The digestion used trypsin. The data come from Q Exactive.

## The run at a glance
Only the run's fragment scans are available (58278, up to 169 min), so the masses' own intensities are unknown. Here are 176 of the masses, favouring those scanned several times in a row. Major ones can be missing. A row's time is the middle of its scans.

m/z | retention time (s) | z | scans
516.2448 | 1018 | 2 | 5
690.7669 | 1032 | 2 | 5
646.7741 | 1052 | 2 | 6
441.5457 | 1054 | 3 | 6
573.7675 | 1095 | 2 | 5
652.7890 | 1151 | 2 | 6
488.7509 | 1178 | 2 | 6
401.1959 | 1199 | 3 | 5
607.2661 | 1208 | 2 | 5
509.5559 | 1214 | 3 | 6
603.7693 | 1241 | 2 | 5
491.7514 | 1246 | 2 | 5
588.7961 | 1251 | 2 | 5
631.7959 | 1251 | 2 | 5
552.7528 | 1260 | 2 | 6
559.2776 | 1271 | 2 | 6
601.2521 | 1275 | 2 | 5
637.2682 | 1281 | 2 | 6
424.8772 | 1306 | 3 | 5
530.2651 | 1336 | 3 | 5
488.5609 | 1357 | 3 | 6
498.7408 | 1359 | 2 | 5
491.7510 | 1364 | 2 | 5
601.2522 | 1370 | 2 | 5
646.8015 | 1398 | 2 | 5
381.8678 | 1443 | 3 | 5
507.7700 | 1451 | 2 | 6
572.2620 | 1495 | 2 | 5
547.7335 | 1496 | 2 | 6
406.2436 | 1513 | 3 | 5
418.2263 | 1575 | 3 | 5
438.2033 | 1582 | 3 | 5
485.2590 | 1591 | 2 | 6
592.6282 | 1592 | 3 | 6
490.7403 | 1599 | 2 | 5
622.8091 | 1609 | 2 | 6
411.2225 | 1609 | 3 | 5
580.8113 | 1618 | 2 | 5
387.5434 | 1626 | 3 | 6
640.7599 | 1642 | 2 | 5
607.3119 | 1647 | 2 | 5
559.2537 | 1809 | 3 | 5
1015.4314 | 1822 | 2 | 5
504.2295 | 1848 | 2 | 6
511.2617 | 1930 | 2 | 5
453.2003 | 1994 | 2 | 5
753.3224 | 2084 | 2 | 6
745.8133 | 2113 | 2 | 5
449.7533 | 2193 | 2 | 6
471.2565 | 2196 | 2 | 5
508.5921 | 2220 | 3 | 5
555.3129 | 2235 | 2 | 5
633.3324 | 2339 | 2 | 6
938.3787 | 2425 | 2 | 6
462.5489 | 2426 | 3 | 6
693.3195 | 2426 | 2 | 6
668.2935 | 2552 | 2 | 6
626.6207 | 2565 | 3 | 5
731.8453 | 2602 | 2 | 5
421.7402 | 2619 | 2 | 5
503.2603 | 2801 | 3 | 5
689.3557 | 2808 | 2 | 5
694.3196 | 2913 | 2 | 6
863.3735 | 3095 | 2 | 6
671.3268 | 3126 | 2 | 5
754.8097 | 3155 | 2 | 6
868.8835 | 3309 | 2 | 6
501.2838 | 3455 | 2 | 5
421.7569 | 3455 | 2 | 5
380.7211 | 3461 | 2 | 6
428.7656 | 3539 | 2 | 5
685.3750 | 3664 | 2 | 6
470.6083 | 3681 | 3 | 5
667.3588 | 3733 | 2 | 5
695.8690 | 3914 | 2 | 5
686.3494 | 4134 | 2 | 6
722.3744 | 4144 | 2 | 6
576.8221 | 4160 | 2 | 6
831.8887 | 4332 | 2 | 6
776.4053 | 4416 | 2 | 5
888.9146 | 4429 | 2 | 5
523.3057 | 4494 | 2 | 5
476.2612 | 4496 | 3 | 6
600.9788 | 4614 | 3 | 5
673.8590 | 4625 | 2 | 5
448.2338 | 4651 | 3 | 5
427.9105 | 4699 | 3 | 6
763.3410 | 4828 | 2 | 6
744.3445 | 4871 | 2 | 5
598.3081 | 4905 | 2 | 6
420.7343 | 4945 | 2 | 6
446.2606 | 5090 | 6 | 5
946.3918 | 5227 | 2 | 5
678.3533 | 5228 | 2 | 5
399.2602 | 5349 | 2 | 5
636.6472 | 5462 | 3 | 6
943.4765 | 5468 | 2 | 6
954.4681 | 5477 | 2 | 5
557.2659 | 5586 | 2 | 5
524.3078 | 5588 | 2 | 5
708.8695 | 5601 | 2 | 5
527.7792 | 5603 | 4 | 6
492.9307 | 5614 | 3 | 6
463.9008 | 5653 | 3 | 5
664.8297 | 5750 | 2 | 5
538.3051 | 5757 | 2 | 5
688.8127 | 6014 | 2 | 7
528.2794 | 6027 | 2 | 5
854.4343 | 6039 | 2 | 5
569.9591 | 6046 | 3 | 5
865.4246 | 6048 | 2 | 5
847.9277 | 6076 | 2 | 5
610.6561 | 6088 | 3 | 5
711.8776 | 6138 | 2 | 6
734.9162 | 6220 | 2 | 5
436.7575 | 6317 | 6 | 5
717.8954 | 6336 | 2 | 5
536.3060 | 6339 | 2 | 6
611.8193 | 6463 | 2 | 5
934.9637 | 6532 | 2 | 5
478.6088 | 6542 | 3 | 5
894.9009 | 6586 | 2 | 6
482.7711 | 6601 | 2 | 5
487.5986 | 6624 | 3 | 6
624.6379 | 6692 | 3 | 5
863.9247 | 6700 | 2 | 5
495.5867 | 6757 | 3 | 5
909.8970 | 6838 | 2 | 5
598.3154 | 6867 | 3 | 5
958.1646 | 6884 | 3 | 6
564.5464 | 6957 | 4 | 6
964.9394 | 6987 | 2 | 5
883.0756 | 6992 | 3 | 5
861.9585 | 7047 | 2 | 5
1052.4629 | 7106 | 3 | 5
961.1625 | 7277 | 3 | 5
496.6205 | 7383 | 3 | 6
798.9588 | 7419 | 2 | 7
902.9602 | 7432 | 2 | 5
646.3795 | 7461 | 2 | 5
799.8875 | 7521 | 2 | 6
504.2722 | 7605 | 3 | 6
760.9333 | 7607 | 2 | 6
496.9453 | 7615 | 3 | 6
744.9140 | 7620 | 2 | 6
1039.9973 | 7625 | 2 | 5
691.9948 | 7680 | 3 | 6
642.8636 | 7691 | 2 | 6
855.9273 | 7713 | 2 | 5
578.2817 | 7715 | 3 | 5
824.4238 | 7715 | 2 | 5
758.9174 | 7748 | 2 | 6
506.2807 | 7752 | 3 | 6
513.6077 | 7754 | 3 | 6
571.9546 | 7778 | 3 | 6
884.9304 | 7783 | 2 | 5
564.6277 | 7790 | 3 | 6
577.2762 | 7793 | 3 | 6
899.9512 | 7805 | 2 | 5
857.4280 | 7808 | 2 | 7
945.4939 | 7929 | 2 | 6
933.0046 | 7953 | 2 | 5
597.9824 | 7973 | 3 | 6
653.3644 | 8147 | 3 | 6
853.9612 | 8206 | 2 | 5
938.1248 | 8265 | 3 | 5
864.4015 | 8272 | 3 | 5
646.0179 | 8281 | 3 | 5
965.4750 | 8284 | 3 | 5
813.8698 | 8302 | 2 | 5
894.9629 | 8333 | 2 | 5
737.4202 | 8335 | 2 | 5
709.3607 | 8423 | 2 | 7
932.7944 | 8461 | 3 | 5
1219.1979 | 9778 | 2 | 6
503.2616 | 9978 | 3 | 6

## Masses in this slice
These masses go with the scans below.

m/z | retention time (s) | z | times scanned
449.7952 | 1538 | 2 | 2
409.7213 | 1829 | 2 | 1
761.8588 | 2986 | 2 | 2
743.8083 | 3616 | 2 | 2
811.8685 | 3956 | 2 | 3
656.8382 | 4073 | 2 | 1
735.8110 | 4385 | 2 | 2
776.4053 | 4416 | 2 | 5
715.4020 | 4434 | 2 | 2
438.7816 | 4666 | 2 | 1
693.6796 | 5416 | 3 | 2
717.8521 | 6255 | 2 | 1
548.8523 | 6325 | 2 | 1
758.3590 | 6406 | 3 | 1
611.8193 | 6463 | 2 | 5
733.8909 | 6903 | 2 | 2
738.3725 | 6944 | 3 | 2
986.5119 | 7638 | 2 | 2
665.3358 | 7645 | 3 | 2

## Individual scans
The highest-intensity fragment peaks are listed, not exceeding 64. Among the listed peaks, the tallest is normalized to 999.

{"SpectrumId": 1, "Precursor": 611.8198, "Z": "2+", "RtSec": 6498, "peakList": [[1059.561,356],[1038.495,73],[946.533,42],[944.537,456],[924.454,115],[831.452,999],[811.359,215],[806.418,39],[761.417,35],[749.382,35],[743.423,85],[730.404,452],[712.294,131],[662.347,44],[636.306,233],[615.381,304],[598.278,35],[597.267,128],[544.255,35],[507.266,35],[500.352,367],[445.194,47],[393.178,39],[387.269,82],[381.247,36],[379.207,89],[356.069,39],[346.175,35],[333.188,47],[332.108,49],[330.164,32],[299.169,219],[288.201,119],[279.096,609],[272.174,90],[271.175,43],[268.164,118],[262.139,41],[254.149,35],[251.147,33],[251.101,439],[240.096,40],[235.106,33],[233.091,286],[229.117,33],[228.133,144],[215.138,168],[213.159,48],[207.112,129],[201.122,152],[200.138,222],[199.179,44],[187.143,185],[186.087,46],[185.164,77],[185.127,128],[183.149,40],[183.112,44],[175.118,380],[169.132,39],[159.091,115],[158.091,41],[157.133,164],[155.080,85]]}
Ions assigned: y1 (175.118), y2 (288.201), y3 (387.269), y4 (500.352), y5 (615.381), y6 (730.404), y7 (831.452), y8 (944.537), y9 (1059.561), b2 (279.096), y1-NH3 (158.091), y2-NH3 (271.175), a2 (251.101), internal LV-CO (185.164), internal IT-CO (187.143), internal DI-CO (201.122), internal LV (213.159), internal IT (215.138), internal DI (229.117), internal DIT (330.164), internal TDD (332.108), internal DITD (445.194)
Call: YDITDDLVLR 0.99

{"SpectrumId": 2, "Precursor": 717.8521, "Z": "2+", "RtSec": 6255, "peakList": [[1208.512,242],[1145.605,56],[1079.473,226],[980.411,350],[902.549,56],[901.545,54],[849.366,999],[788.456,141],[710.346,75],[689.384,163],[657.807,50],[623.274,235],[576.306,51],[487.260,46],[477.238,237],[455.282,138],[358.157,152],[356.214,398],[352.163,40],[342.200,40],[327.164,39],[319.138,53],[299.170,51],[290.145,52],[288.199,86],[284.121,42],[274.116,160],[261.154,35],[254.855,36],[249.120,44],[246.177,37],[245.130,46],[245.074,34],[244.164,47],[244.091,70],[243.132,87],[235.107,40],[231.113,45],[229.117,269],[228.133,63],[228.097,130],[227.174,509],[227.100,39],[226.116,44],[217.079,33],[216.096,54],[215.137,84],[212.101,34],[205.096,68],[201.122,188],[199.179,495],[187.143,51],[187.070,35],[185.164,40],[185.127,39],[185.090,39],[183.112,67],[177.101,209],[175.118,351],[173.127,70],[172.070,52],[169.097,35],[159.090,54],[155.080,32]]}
Ions assigned: y1 (175.118), y2 (290.145), y5 (623.274), y7 (849.366), y8 (980.411), y9 (1079.473), y10 (1208.512), b2 (227.174), b3 (356.214), b4 (455.282), a2 (199.179), internal GF-CO (177.101), internal EG (187.070), internal EV-CO (201.122), internal GF (205.096), internal LE-CO (215.137), internal ED-CO (217.079), internal PE (227.100), internal EV (229.117), internal VM (231.113), internal LE (243.132), internal ED (245.074), internal PEG (284.121), internal LEV (342.200)
Call: LLEVMPEGFEDR 0.99

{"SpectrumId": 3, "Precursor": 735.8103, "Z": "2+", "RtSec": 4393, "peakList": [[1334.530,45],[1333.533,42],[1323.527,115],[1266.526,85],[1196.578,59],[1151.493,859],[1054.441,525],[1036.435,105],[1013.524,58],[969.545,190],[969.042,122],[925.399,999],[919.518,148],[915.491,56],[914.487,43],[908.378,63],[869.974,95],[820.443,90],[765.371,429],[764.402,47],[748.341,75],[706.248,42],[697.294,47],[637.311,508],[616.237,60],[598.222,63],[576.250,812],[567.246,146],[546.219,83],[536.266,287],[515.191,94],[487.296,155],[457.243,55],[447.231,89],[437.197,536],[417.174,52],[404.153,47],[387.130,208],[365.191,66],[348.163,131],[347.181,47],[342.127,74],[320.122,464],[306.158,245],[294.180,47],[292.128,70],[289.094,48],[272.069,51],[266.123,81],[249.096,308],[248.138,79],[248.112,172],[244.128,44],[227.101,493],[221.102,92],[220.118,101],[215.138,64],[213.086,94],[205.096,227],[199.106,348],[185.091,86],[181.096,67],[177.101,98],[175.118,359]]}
Ions assigned: y1 (175.118), y2 (306.158), y3 (437.197), y4 (536.266), y5 (637.311), y6 (765.371), y7 (925.399), y8 (1054.441), y9 (1151.493), y9++ (576.250), y10 (1266.526), b2 (205.096), b3 (320.122), b4 (417.174), b5 (546.219), b6 (706.248), y6-NH3 (748.341), y7-NH3 (908.378), y8-H2O (1036.435), y9-H2O++ (567.246), a2 (177.101), a3 (292.128), internal DP-CO (185.091), internal PE-CO (199.106), internal DP (213.086), internal PE (227.101), internal C(cam)Q (289.094), internal DPE (342.127), internal PEC(cam) (387.130), internal PEC(cam)Q (515.191), internal PEC(cam)QT (616.237)
Call: FGDPEC(cam)QTVMMR 0.99

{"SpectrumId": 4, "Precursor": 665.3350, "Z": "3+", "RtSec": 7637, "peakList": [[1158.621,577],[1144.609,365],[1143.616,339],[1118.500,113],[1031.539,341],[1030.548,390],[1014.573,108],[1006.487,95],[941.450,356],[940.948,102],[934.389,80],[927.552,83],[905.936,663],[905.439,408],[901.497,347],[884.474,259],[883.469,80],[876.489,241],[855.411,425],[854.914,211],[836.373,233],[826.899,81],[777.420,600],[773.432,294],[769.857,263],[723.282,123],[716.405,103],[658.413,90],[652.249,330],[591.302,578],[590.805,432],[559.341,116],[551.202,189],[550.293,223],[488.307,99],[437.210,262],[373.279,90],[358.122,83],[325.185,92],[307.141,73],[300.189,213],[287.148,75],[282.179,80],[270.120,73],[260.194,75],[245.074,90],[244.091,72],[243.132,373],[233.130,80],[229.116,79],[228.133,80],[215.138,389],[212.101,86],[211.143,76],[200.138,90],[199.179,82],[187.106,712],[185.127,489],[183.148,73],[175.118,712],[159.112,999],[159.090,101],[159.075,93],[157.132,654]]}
Ions assigned: y1 (175.118), y3 (437.210), y4 (550.293), y6 (777.420), y7 (876.489), y10 (1158.621), y13++ (769.857), y15++ (854.914), y16++ (905.439), y17++ (940.948), b2 (185.127), b8 (836.373), b11 (1118.500), b4-H2O (325.185), a2 (157.132), y15++ isotope (855.411), y16++ isotope (905.936)
Call: LATGIENDPGQVINIFDR, carrying a sodium ion in place of a proton (+21.982 Da) at an undetermined site 0.90

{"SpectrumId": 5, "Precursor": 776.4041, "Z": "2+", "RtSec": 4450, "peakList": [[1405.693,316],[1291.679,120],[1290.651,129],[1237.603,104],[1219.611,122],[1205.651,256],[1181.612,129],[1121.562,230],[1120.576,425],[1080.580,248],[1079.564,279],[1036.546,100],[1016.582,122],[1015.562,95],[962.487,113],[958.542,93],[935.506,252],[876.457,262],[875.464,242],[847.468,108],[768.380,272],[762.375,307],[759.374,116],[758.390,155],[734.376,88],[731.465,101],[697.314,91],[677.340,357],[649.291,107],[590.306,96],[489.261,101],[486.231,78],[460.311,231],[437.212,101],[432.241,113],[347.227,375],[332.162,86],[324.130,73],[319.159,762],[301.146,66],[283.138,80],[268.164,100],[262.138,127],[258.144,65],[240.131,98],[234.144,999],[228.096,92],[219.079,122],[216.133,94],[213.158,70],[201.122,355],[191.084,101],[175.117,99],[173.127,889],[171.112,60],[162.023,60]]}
Ions assigned: y2 (262.138), y3 (319.159), y4 (432.241), y5 (489.261), y6 (590.306), y7 (677.340), b4 (486.231), b5 (649.291), b6 (762.375), b7 (875.464), b8 (962.487), b10 (1120.576), b12 (1290.651), b13 (1405.693), y3-H2O (301.146), a6 (734.376)
Call: RAEEYLISTGIGDK 0.99

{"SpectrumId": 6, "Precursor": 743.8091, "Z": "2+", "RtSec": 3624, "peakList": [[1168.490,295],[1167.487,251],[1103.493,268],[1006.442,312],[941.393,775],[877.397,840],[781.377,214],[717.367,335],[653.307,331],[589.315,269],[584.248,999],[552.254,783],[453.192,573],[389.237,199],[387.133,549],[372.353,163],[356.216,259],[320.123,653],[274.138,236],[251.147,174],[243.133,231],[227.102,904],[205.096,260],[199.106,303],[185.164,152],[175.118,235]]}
Against scan 3, this peptide measures about 16.00 Da heavier. The peaks in common include that scan's b2, b3 and y1. Shifted by that mass: that scan's y3 to 453.192, y4 to 552.254, y5 to 653.307, y7 to 941.393, y9 to 1167.487.
Ions assigned: y1 (175.118), y3 (453.192), y4 (552.254), y5 (653.307), y7 (941.393), y9 (1167.487), y9++ (584.248), b2 (205.096), b3 (320.123), y6-CH4SO (717.367), y7-CH4SO (877.397), y8-CH4SO (1006.442), y9-CH4SO (1103.493), internal PE-CO (199.106), internal PE (227.102), internal PEC(cam) (387.133), y9 isotope (1168.490)
Call: FGDPEC(cam)QTVMM(ox)R 0.70; FGDPEC(cam)QTVM(ox)MR 0.30
These differ only in where the modification sits.

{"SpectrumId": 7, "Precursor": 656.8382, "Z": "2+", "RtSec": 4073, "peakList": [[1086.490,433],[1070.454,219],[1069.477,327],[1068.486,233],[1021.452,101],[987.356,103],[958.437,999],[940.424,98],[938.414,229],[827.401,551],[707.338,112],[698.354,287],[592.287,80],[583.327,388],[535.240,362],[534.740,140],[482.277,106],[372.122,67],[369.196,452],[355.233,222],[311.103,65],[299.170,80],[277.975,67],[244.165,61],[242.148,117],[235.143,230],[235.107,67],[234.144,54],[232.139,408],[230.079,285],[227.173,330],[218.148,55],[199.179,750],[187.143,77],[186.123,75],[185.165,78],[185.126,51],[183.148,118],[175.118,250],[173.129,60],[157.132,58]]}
Ions assigned: y1 (175.118), y2 (232.139), y3 (369.196), y4 (482.277), y5 (583.327), y6 (698.354), y7 (827.401), y8 (958.437), y9 (1086.490), b2 (227.173), b3 (355.233), y8-H2O (940.424), y9-H2O (1068.486), y9-NH3 (1069.477), y9-H2O++ (534.740), y9-NH3++ (535.240), a2 (199.179), internal LQ (242.148)
Call: LLQMEDTLHGR 0.99

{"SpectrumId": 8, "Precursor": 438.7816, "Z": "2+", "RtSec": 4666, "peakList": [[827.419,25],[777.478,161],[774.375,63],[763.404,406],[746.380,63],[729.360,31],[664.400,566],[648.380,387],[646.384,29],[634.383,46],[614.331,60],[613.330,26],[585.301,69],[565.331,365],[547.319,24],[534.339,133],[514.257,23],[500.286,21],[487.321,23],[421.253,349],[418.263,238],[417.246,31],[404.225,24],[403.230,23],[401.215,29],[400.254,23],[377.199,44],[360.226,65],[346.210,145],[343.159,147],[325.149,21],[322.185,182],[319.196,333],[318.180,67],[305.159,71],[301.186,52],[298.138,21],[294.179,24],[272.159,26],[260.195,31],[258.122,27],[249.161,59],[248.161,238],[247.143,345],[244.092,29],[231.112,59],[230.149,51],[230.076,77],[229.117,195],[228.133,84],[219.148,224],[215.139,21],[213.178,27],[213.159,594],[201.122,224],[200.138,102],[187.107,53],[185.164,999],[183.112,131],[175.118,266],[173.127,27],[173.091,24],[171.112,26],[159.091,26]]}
Ions assigned: y2 (248.161), y3 (319.196), y4 (418.263), y5 (565.331), y6 (664.400), y7 (777.478), b2 (213.159), y2-H2O (230.149), y3-H2O (301.186), y4-H2O (400.254), y4-NH3++ (201.122), y5-H2O (547.319), y6-H2O (646.384), a2 (185.164), internal VA (171.112), internal AT (173.091), internal VF-CO (219.148), internal VF (247.143), internal VAT (272.159), internal FVA (318.180), internal VFV (346.210), internal LVF (360.226), internal VFVA (417.246)
Call: VLVFVATK 0.99

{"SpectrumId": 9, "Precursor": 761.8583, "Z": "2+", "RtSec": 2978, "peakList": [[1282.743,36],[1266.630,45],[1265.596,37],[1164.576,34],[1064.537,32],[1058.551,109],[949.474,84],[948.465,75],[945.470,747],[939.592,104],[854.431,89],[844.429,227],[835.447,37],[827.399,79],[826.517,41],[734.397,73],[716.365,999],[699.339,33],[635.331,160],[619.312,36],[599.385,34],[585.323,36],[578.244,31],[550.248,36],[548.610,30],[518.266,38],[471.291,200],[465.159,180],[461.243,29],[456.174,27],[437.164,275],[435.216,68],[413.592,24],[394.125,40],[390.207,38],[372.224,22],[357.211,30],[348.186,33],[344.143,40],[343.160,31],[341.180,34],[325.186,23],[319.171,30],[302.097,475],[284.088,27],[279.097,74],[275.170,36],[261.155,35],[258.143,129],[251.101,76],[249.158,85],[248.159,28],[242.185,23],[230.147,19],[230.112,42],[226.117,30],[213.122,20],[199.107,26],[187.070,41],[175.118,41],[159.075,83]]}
Ions assigned: y1 (175.118), y3 (319.171), y4 (390.207), y5 (461.243), y6 (518.266), y7 (619.312), y8 (716.365), y9 (844.429), y10 (945.470), y11 (1058.551), b2 (187.070), b3 (302.097), b4 (465.159), b5 (578.244), y8-NH3 (699.339), y9-NH3 (827.399), b3-H2O (284.088), a2 (159.075), a4 (437.164), a5 (550.248), internal PT (199.107), internal QP (226.117), internal TQ (230.112), internal DY-CO (251.101), internal DY (279.097), internal DDY (394.125)
Call: ADDYITQPTGAAGSR 0.99

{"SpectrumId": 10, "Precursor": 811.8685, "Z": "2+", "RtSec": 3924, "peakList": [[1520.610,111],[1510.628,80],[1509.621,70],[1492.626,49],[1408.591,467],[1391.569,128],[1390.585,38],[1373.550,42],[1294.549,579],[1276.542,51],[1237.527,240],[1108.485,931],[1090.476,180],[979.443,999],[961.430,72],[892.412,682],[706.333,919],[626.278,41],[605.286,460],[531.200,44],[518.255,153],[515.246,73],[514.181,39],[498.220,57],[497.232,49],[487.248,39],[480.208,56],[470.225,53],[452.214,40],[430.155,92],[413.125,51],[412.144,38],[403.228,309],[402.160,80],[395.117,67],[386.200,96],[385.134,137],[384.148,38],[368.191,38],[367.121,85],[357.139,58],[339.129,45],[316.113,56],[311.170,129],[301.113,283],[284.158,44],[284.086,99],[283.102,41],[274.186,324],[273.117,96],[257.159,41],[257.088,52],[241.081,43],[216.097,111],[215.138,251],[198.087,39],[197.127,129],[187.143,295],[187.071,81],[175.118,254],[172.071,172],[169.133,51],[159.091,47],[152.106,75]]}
Ions assigned: y1 (175.118), y2 (274.186), y3 (403.228), y4 (518.255), y5 (605.286), y6 (706.333), y7 (892.412), y8 (979.443), y9 (1108.485), y10 (1237.527), y11 (1294.549), y12 (1408.591), b2 (215.138), b4 (386.200), b5 (515.246), y2-NH3 (257.159), y8-H2O (961.430), y9-H2O (1090.476), y11-H2O (1276.542), y12-H2O (1390.585), y12-NH3 (1391.569), b2-H2O (197.127), b3-H2O (311.170), b4-H2O (368.191), b5-H2O (497.232), b5-NH3 (498.220), b6-H2O (626.278), a2 (187.143), a5 (487.248), internal NG (172.071), internal GE (187.071), internal TN-H2O (198.087), internal TN (216.097), internal TNG (273.117), internal NGE-H2O (283.102), internal NGE (301.113), internal GEE (316.113), internal TNGE (402.160), internal NGEE (430.155), imm(W) (159.091)
Call: LTNGEESWTSDEVR 0.99

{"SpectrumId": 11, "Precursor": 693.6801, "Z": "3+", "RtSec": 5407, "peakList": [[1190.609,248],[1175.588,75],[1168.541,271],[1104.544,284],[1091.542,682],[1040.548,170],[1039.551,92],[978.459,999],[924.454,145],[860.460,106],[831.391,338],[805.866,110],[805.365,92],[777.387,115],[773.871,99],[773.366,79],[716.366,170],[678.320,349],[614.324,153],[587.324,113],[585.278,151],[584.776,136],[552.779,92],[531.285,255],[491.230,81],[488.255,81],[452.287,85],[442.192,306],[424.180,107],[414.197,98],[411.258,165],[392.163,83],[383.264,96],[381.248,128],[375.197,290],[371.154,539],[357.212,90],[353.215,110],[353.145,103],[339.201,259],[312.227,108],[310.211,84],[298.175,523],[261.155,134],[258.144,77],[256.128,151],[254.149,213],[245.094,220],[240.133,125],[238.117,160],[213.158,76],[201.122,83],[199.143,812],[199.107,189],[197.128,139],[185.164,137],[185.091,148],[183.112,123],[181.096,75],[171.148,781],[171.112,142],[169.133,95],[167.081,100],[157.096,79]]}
Ions assigned: y2 (261.155), y3 (375.197), y5 (531.285), y6 (678.320), y7 (777.387), y8 (924.454), y10 (1168.541), y10++ (584.776), y15++ (805.365), b2 (199.143), b3 (312.227), y6-CH4SO (614.324), y8-CH4SO (860.460), y10-CH4SO (1104.544), y10-CH4SO++ (552.779), y11-CH4SO (1175.588), y15-CH4SO++ (773.366), b4-H2O (381.248), b5-H2O (452.287), a2 (171.148), internal SAP-H2O (238.117), internal SAP (256.128), internal PSAD (371.154), internal PM(ox)F (392.163), internal PSADA (442.192), internal PM(ox)FV (491.230), y10++ isotope (585.278), y15-CH4SO++ isotope (773.871), y15++ isotope (805.866)
Call: VVISAPSADAPM(ox)FVM(ox)GVNNK 0.99

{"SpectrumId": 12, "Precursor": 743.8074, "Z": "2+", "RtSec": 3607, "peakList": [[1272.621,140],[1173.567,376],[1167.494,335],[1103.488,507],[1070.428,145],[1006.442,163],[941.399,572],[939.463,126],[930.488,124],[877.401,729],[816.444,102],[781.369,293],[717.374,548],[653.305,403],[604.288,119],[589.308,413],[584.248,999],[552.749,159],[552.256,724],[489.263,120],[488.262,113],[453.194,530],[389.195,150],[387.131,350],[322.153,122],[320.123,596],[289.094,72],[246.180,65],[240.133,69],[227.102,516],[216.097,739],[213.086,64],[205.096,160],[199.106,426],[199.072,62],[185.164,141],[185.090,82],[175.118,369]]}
Compared with scan 3, the neutral mass is about 15.99 Da heavier. Recurring here: that scan's b2, b3 and y1. Shifted by that mass: that scan's y2 to 322.153, y3 to 453.194, y4 to 552.256, y5 to 653.305, y6 to 781.369.
Ions assigned: y1 (175.118), y2 (322.153), y3 (453.194), y4 (552.256), y5 (653.305), y6 (781.369), y7 (941.399), y8 (1070.428), y9 (1167.494), y9++ (584.248), b2 (205.096), b3 (320.123), y3-CH4SO (389.195), y4-CH4SO (488.262), y5-CH4SO (589.308), y7-CH4SO (877.401), y8-CH4SO (1006.442), y9-CH4SO (1103.488), internal DP-CO (185.090), internal PE-CO (199.106), internal DP (213.086), internal PE (227.102), internal C(cam)Q (289.094), internal PEC(cam) (387.131)
Call: FGDPEC(cam)QTVMM(ox)R 0.90; FGDPEC(cam)QTVM(ox)MR 0.05
These differ only in where the modification sits.

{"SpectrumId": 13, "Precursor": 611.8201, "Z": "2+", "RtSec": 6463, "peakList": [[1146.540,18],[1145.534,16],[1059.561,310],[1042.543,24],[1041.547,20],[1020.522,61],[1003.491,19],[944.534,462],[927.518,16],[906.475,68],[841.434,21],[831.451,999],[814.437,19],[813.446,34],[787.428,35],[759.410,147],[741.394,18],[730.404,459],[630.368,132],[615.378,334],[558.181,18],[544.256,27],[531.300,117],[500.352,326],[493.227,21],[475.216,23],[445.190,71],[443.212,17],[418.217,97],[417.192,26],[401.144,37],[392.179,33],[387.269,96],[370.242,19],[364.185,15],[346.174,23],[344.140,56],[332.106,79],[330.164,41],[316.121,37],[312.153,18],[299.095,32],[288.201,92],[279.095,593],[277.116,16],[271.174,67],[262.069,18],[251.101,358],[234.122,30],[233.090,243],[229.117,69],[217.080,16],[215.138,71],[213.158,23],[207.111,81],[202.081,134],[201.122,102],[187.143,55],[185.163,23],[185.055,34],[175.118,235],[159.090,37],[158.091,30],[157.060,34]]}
Same precursor as scan 1. Shared peaks include scan 1's y2, y3, y4, y5, y6, y7, y8 and y9.
Ions assigned: y1 (175.118), y2 (288.201), y3 (387.269), y4 (500.352), y5 (615.378), y6 (730.404), y7 (831.451), y8 (944.534), y9 (1059.561), b2 (279.095), b3 (392.179), b4 (493.227), y1-NH3 (158.091), y2-NH3 (271.174), y3-NH3 (370.242), y7-H2O (813.446), y9-H2O (1041.547), y9-NH3 (1042.543), b4-H2O (475.216), a2 (251.101), a3 (364.185), internal LV-CO (185.163), internal IT-CO (187.143), internal DI-CO (201.122), internal LV (213.158), internal IT (215.138), internal TD (217.080), internal DI (229.117), internal DIT-H2O (312.153), internal DIT (330.164), internal TDD (332.106), internal DDL (344.140), internal DDLV (443.212), internal DITD (445.190)
Call: YDITDDLVLR 0.99

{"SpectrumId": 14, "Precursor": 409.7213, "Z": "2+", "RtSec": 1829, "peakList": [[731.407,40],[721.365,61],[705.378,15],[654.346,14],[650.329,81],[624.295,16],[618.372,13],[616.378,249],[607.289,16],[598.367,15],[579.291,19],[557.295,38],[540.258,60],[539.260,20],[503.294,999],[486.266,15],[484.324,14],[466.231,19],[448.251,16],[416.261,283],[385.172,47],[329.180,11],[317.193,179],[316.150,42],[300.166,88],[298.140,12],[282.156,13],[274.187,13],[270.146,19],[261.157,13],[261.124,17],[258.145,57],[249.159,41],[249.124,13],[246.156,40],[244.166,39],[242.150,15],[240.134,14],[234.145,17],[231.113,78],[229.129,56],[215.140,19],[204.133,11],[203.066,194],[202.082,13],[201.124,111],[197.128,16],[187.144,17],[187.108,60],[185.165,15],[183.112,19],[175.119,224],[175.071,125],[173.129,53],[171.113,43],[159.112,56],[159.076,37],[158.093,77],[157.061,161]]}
Ions assigned: y1 (175.119), y2 (246.156), y3 (317.193), y4 (416.261), y5 (503.294), y6 (616.378), y7 (731.407), b2 (203.066), b3 (316.150), y1-NH3 (158.093), y2-NH3 (229.129), y3-NH3 (300.166), y5-NH3 (486.266), y6-H2O (598.367), b3-H2O (298.140), b4-H2O (385.172), a2 (175.071), internal SV-CO (159.112), internal VA (171.113), internal IS-CO (173.129), internal IS-H2O (183.112), internal SV (187.108), internal IS (201.124), internal SVA-H2O (240.134), internal VAA (242.150), internal SVA (258.145), internal SVAA (329.180)
Call: SDISVAAR 0.99

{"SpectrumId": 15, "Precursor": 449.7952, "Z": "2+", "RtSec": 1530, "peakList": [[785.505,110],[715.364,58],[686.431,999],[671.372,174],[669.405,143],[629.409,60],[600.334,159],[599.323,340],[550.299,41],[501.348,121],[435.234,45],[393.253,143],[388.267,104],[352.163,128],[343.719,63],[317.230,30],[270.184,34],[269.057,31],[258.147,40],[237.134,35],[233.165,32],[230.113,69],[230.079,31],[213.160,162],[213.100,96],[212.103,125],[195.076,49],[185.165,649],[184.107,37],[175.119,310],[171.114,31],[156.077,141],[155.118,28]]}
Ions assigned: y1 (175.119), y2 (317.230), y3 (388.267), y4 (501.348), y5 (629.409), y6 (686.431), y6++ (343.719), y7 (785.505), y7++ (393.253), b2 (213.160), b3 (270.184), y6-NH3 (669.405), a2 (185.165)
Call: LVGQIAK(me)R 0.90

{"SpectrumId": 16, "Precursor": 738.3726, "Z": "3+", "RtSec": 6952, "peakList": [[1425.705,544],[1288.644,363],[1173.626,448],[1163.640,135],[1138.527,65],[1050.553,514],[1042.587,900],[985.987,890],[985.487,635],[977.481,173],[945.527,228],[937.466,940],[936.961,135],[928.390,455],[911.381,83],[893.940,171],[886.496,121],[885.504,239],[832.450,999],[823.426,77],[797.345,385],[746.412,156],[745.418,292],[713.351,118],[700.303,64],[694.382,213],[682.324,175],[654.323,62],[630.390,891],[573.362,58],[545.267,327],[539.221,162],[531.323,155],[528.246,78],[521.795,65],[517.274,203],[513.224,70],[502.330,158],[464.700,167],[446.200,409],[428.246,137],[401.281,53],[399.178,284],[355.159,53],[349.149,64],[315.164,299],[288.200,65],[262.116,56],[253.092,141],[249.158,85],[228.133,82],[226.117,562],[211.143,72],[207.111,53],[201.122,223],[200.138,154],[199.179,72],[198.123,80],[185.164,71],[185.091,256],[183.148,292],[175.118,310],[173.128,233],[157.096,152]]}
Ions assigned: y1 (175.118), y2 (288.200), y3 (401.281), y4 (502.330), y5 (573.362), y6 (630.390), y7 (745.418), y8 (832.450), y9 (945.527), y10 (1042.587), y10++ (521.795), y11 (1173.626), y12 (1288.644), y13 (1425.705), y13++ (713.351), y17++ (936.961), y18++ (985.487), b3-H2O (226.117), b13-H2O++ (682.324), internal PS-CO (157.096), internal IS-CO (173.128), internal PI-CO (183.148), internal PS (185.091), internal IS (201.122), internal PI (211.143), internal HD (253.092), internal FN (262.116), internal SFN (349.149), internal PSFN (446.200), internal PSFNV (545.267), y18++ isotope (985.987)
Call: GSVPSFNVHDMPISDGATLIR 0.99

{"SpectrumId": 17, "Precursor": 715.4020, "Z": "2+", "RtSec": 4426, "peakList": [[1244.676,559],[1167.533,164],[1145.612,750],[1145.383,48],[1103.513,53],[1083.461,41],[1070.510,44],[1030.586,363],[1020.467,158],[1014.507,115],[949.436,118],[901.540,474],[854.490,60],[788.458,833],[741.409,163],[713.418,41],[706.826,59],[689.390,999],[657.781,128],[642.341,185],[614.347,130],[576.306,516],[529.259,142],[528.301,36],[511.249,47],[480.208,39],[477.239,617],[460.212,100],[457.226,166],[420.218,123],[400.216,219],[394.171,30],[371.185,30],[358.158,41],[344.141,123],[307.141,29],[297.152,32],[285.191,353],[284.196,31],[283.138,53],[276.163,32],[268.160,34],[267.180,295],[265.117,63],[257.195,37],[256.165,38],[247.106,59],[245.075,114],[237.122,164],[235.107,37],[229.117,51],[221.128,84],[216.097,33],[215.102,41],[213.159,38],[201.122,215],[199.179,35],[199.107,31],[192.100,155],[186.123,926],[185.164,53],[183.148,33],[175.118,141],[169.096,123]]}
Ions assigned: y1 (175.118), y2 (276.163), y4 (420.218), y5 (477.239), y6 (576.306), y7 (689.390), y8 (788.458), y9 (901.540), y10 (1030.586), y11 (1145.612), y12 (1244.676), y5-NH3 (460.212), internal IV-CO (185.164), internal IV (213.159), internal VN(deam) (215.102), internal N(deam)E (245.075), internal VN(deam)E (344.141), internal N(deam)EI (358.158), internal VN(deam)EI (457.226)
Call: GQVN(deam)EIVLVGGSTR 0.90

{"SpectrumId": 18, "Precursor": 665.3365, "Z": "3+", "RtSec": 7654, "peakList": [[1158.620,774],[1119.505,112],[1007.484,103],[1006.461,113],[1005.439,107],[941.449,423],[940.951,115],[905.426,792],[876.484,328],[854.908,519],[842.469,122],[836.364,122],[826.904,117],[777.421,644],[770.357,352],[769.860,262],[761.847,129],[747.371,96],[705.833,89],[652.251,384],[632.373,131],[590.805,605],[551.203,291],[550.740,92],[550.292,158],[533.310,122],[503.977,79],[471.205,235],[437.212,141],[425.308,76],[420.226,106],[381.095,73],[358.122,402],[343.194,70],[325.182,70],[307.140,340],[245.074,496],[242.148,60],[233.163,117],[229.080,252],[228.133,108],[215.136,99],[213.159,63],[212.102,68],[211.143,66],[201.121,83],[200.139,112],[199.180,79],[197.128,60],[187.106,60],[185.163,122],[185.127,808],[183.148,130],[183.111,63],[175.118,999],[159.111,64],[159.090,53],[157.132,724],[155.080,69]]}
The same precursor as scan 4 and at about the same time. Recurring here: scan 4's y4, y6, y7, y10, y13++, y15++, y16++ and y17++.
Ions assigned: y1 (175.118), y3 (437.212), y4 (550.292), y6 (777.421), y7 (876.484), y10 (1158.620), y13++ (769.860), y15++ (854.908), y16++ (905.426), y17++ (940.951), b2 (185.127), b4 (343.194), b8 (836.364), b4-H2O (325.182), a2 (157.132), internal PG (155.080), internal VI-CO (185.163), internal QV-CO (200.139), internal VI (213.159), internal QV (228.133), internal E(na)ND (381.095), y13++ isotope (770.357)
Call: LATGIENDPGQVINIFDR + a sodium ion in place of a proton (+21.982 Da) (site open) 0.90

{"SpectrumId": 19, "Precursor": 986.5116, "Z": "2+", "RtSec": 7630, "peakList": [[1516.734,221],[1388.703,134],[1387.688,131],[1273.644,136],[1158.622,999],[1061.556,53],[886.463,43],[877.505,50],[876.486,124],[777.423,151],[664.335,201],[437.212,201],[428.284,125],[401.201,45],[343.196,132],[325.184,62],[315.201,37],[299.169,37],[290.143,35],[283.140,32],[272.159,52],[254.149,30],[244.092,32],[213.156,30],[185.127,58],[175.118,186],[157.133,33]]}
Compared with scan 4, the neutral mass is about 21.97 Da lighter. Shared peaks include that scan's b2, y1, y3, y6, y7 and y10.
Ions assigned: y1 (175.118), y2 (290.143), y3 (437.212), y5 (664.335), y6 (777.423), y7 (876.486), y9 (1061.556), y10 (1158.622), y11 (1273.644), y12 (1387.688), y13 (1516.734), b2 (185.127), b4 (343.196), b4-H2O (325.184), a2 (157.133), a4 (315.201), internal VI (213.156), internal EN (244.092), internal TGI-H2O (254.149), internal TGI (272.159), internal PGQ (283.140), internal TGIE (401.201), y12 isotope (1388.703)
Call: LATGIENDPGQVINIFDR 0.99

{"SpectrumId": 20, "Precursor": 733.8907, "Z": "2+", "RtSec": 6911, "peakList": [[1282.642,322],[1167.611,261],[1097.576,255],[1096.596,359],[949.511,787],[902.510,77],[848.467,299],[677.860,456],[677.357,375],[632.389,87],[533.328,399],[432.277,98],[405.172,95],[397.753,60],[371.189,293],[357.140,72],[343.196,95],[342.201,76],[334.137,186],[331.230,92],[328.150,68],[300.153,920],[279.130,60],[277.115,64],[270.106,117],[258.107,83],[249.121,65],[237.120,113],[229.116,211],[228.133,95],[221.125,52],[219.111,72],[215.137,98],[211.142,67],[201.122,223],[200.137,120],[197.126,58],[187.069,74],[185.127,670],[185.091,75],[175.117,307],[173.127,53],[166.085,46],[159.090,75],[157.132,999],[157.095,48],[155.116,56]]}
Ions assigned: y3 (331.230), y4 (432.277), y5 (533.328), y6 (632.389), y8 (848.467), y9 (949.511), y10 (1096.596), y11 (1167.611), y12 (1282.642), b2 (185.127), b3 (300.153), b4 (371.189), a2 (157.132), a4 (343.196), internal TV-CO (173.127), internal DA (187.069), internal TV (201.122), internal AF (219.111), internal FT-CO (221.125), internal LD (229.116), internal FT (249.121), internal DAF (334.137)
Call: ALDAFTDTVTTALK 0.99

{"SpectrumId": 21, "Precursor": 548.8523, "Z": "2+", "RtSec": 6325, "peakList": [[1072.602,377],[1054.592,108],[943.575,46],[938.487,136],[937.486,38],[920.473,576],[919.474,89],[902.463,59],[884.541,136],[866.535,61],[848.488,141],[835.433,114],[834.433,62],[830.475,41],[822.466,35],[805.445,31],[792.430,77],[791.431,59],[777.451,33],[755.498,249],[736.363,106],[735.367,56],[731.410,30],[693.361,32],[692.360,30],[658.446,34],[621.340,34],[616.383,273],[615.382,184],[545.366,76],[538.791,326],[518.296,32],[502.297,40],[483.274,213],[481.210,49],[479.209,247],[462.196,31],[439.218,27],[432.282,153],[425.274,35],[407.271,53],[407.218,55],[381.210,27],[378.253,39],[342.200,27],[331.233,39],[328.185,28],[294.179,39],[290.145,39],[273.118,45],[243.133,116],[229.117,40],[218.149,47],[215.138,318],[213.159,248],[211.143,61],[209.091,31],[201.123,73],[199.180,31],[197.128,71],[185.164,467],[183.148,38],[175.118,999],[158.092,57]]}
Ions assigned: y2 (218.149), y3 (331.233), y4 (432.282), y5 (545.366), y6 (658.446), y7 (755.498), y7++ (378.253), y8 (884.541), b2 (213.159), b3 (342.200), y2-NH3 (201.123), y8-H2O (866.535), a2 (185.164), internal PLIT (425.274)
Call: VIEPLITLAK 0.99

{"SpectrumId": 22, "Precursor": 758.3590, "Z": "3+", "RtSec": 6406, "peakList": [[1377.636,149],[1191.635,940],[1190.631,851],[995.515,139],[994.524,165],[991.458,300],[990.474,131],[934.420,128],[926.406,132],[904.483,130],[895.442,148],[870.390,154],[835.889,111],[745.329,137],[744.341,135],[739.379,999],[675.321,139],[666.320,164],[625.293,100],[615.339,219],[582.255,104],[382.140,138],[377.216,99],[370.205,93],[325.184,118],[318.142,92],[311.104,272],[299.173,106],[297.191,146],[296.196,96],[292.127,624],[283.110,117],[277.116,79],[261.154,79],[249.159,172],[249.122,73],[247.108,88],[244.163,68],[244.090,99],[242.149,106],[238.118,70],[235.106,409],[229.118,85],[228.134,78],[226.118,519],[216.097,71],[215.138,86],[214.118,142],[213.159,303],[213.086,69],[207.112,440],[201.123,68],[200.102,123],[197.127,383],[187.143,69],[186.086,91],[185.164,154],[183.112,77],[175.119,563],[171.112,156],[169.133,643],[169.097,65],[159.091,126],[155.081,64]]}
Ions assigned: y1 (175.119), y5 (625.293), y8 (990.474), y12 (1377.636), y15++ (870.390), y16++ (934.420), b2 (235.106), b3 (292.127), b8 (895.442), y13-H2O++ (744.341), a2 (207.112), internal AGI (242.149), internal GIQ (299.173), internal AGIQ (370.205)
Call: YAGIQAYQGAMQHLDSYAER via the M+1 peak 0.80

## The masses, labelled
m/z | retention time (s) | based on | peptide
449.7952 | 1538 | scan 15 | LVGQIAK(me)R
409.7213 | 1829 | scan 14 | SDISVAAR
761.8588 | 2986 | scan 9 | ADDYITQPTGAAGSR
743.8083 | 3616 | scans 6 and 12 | FGDPEC(cam)QTVMM(ox)R (site uncertain)
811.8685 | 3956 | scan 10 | LTNGEESWTSDEVR
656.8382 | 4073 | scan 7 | LLQMEDTLHGR
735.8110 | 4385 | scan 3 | FGDPEC(cam)QTVMMR
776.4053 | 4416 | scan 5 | RAEEYLISTGIGDK
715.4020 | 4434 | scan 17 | GQVN(deam)EIVLVGGSTR
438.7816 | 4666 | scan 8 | VLVFVATK
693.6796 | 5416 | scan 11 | VVISAPSADAPM(ox)FVM(ox)GVNNK
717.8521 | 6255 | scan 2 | LLEVMPEGFEDR
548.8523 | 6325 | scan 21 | VIEPLITLAK
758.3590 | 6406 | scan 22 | YAGIQAYQGAMQHLDSYAER via the M+1 peak (uncertain)
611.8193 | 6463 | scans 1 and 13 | YDITDDLVLR
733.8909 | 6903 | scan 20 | ALDAFTDTVTTALK
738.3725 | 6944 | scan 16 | GSVPSFNVHDMPISDGATLIR
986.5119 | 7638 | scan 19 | LATGIENDPGQVINIFDR
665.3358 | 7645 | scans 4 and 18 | LATGIENDPGQVINIFDR, carrying a sodium ion in place of a proton (+21.982 Da) at an undetermined site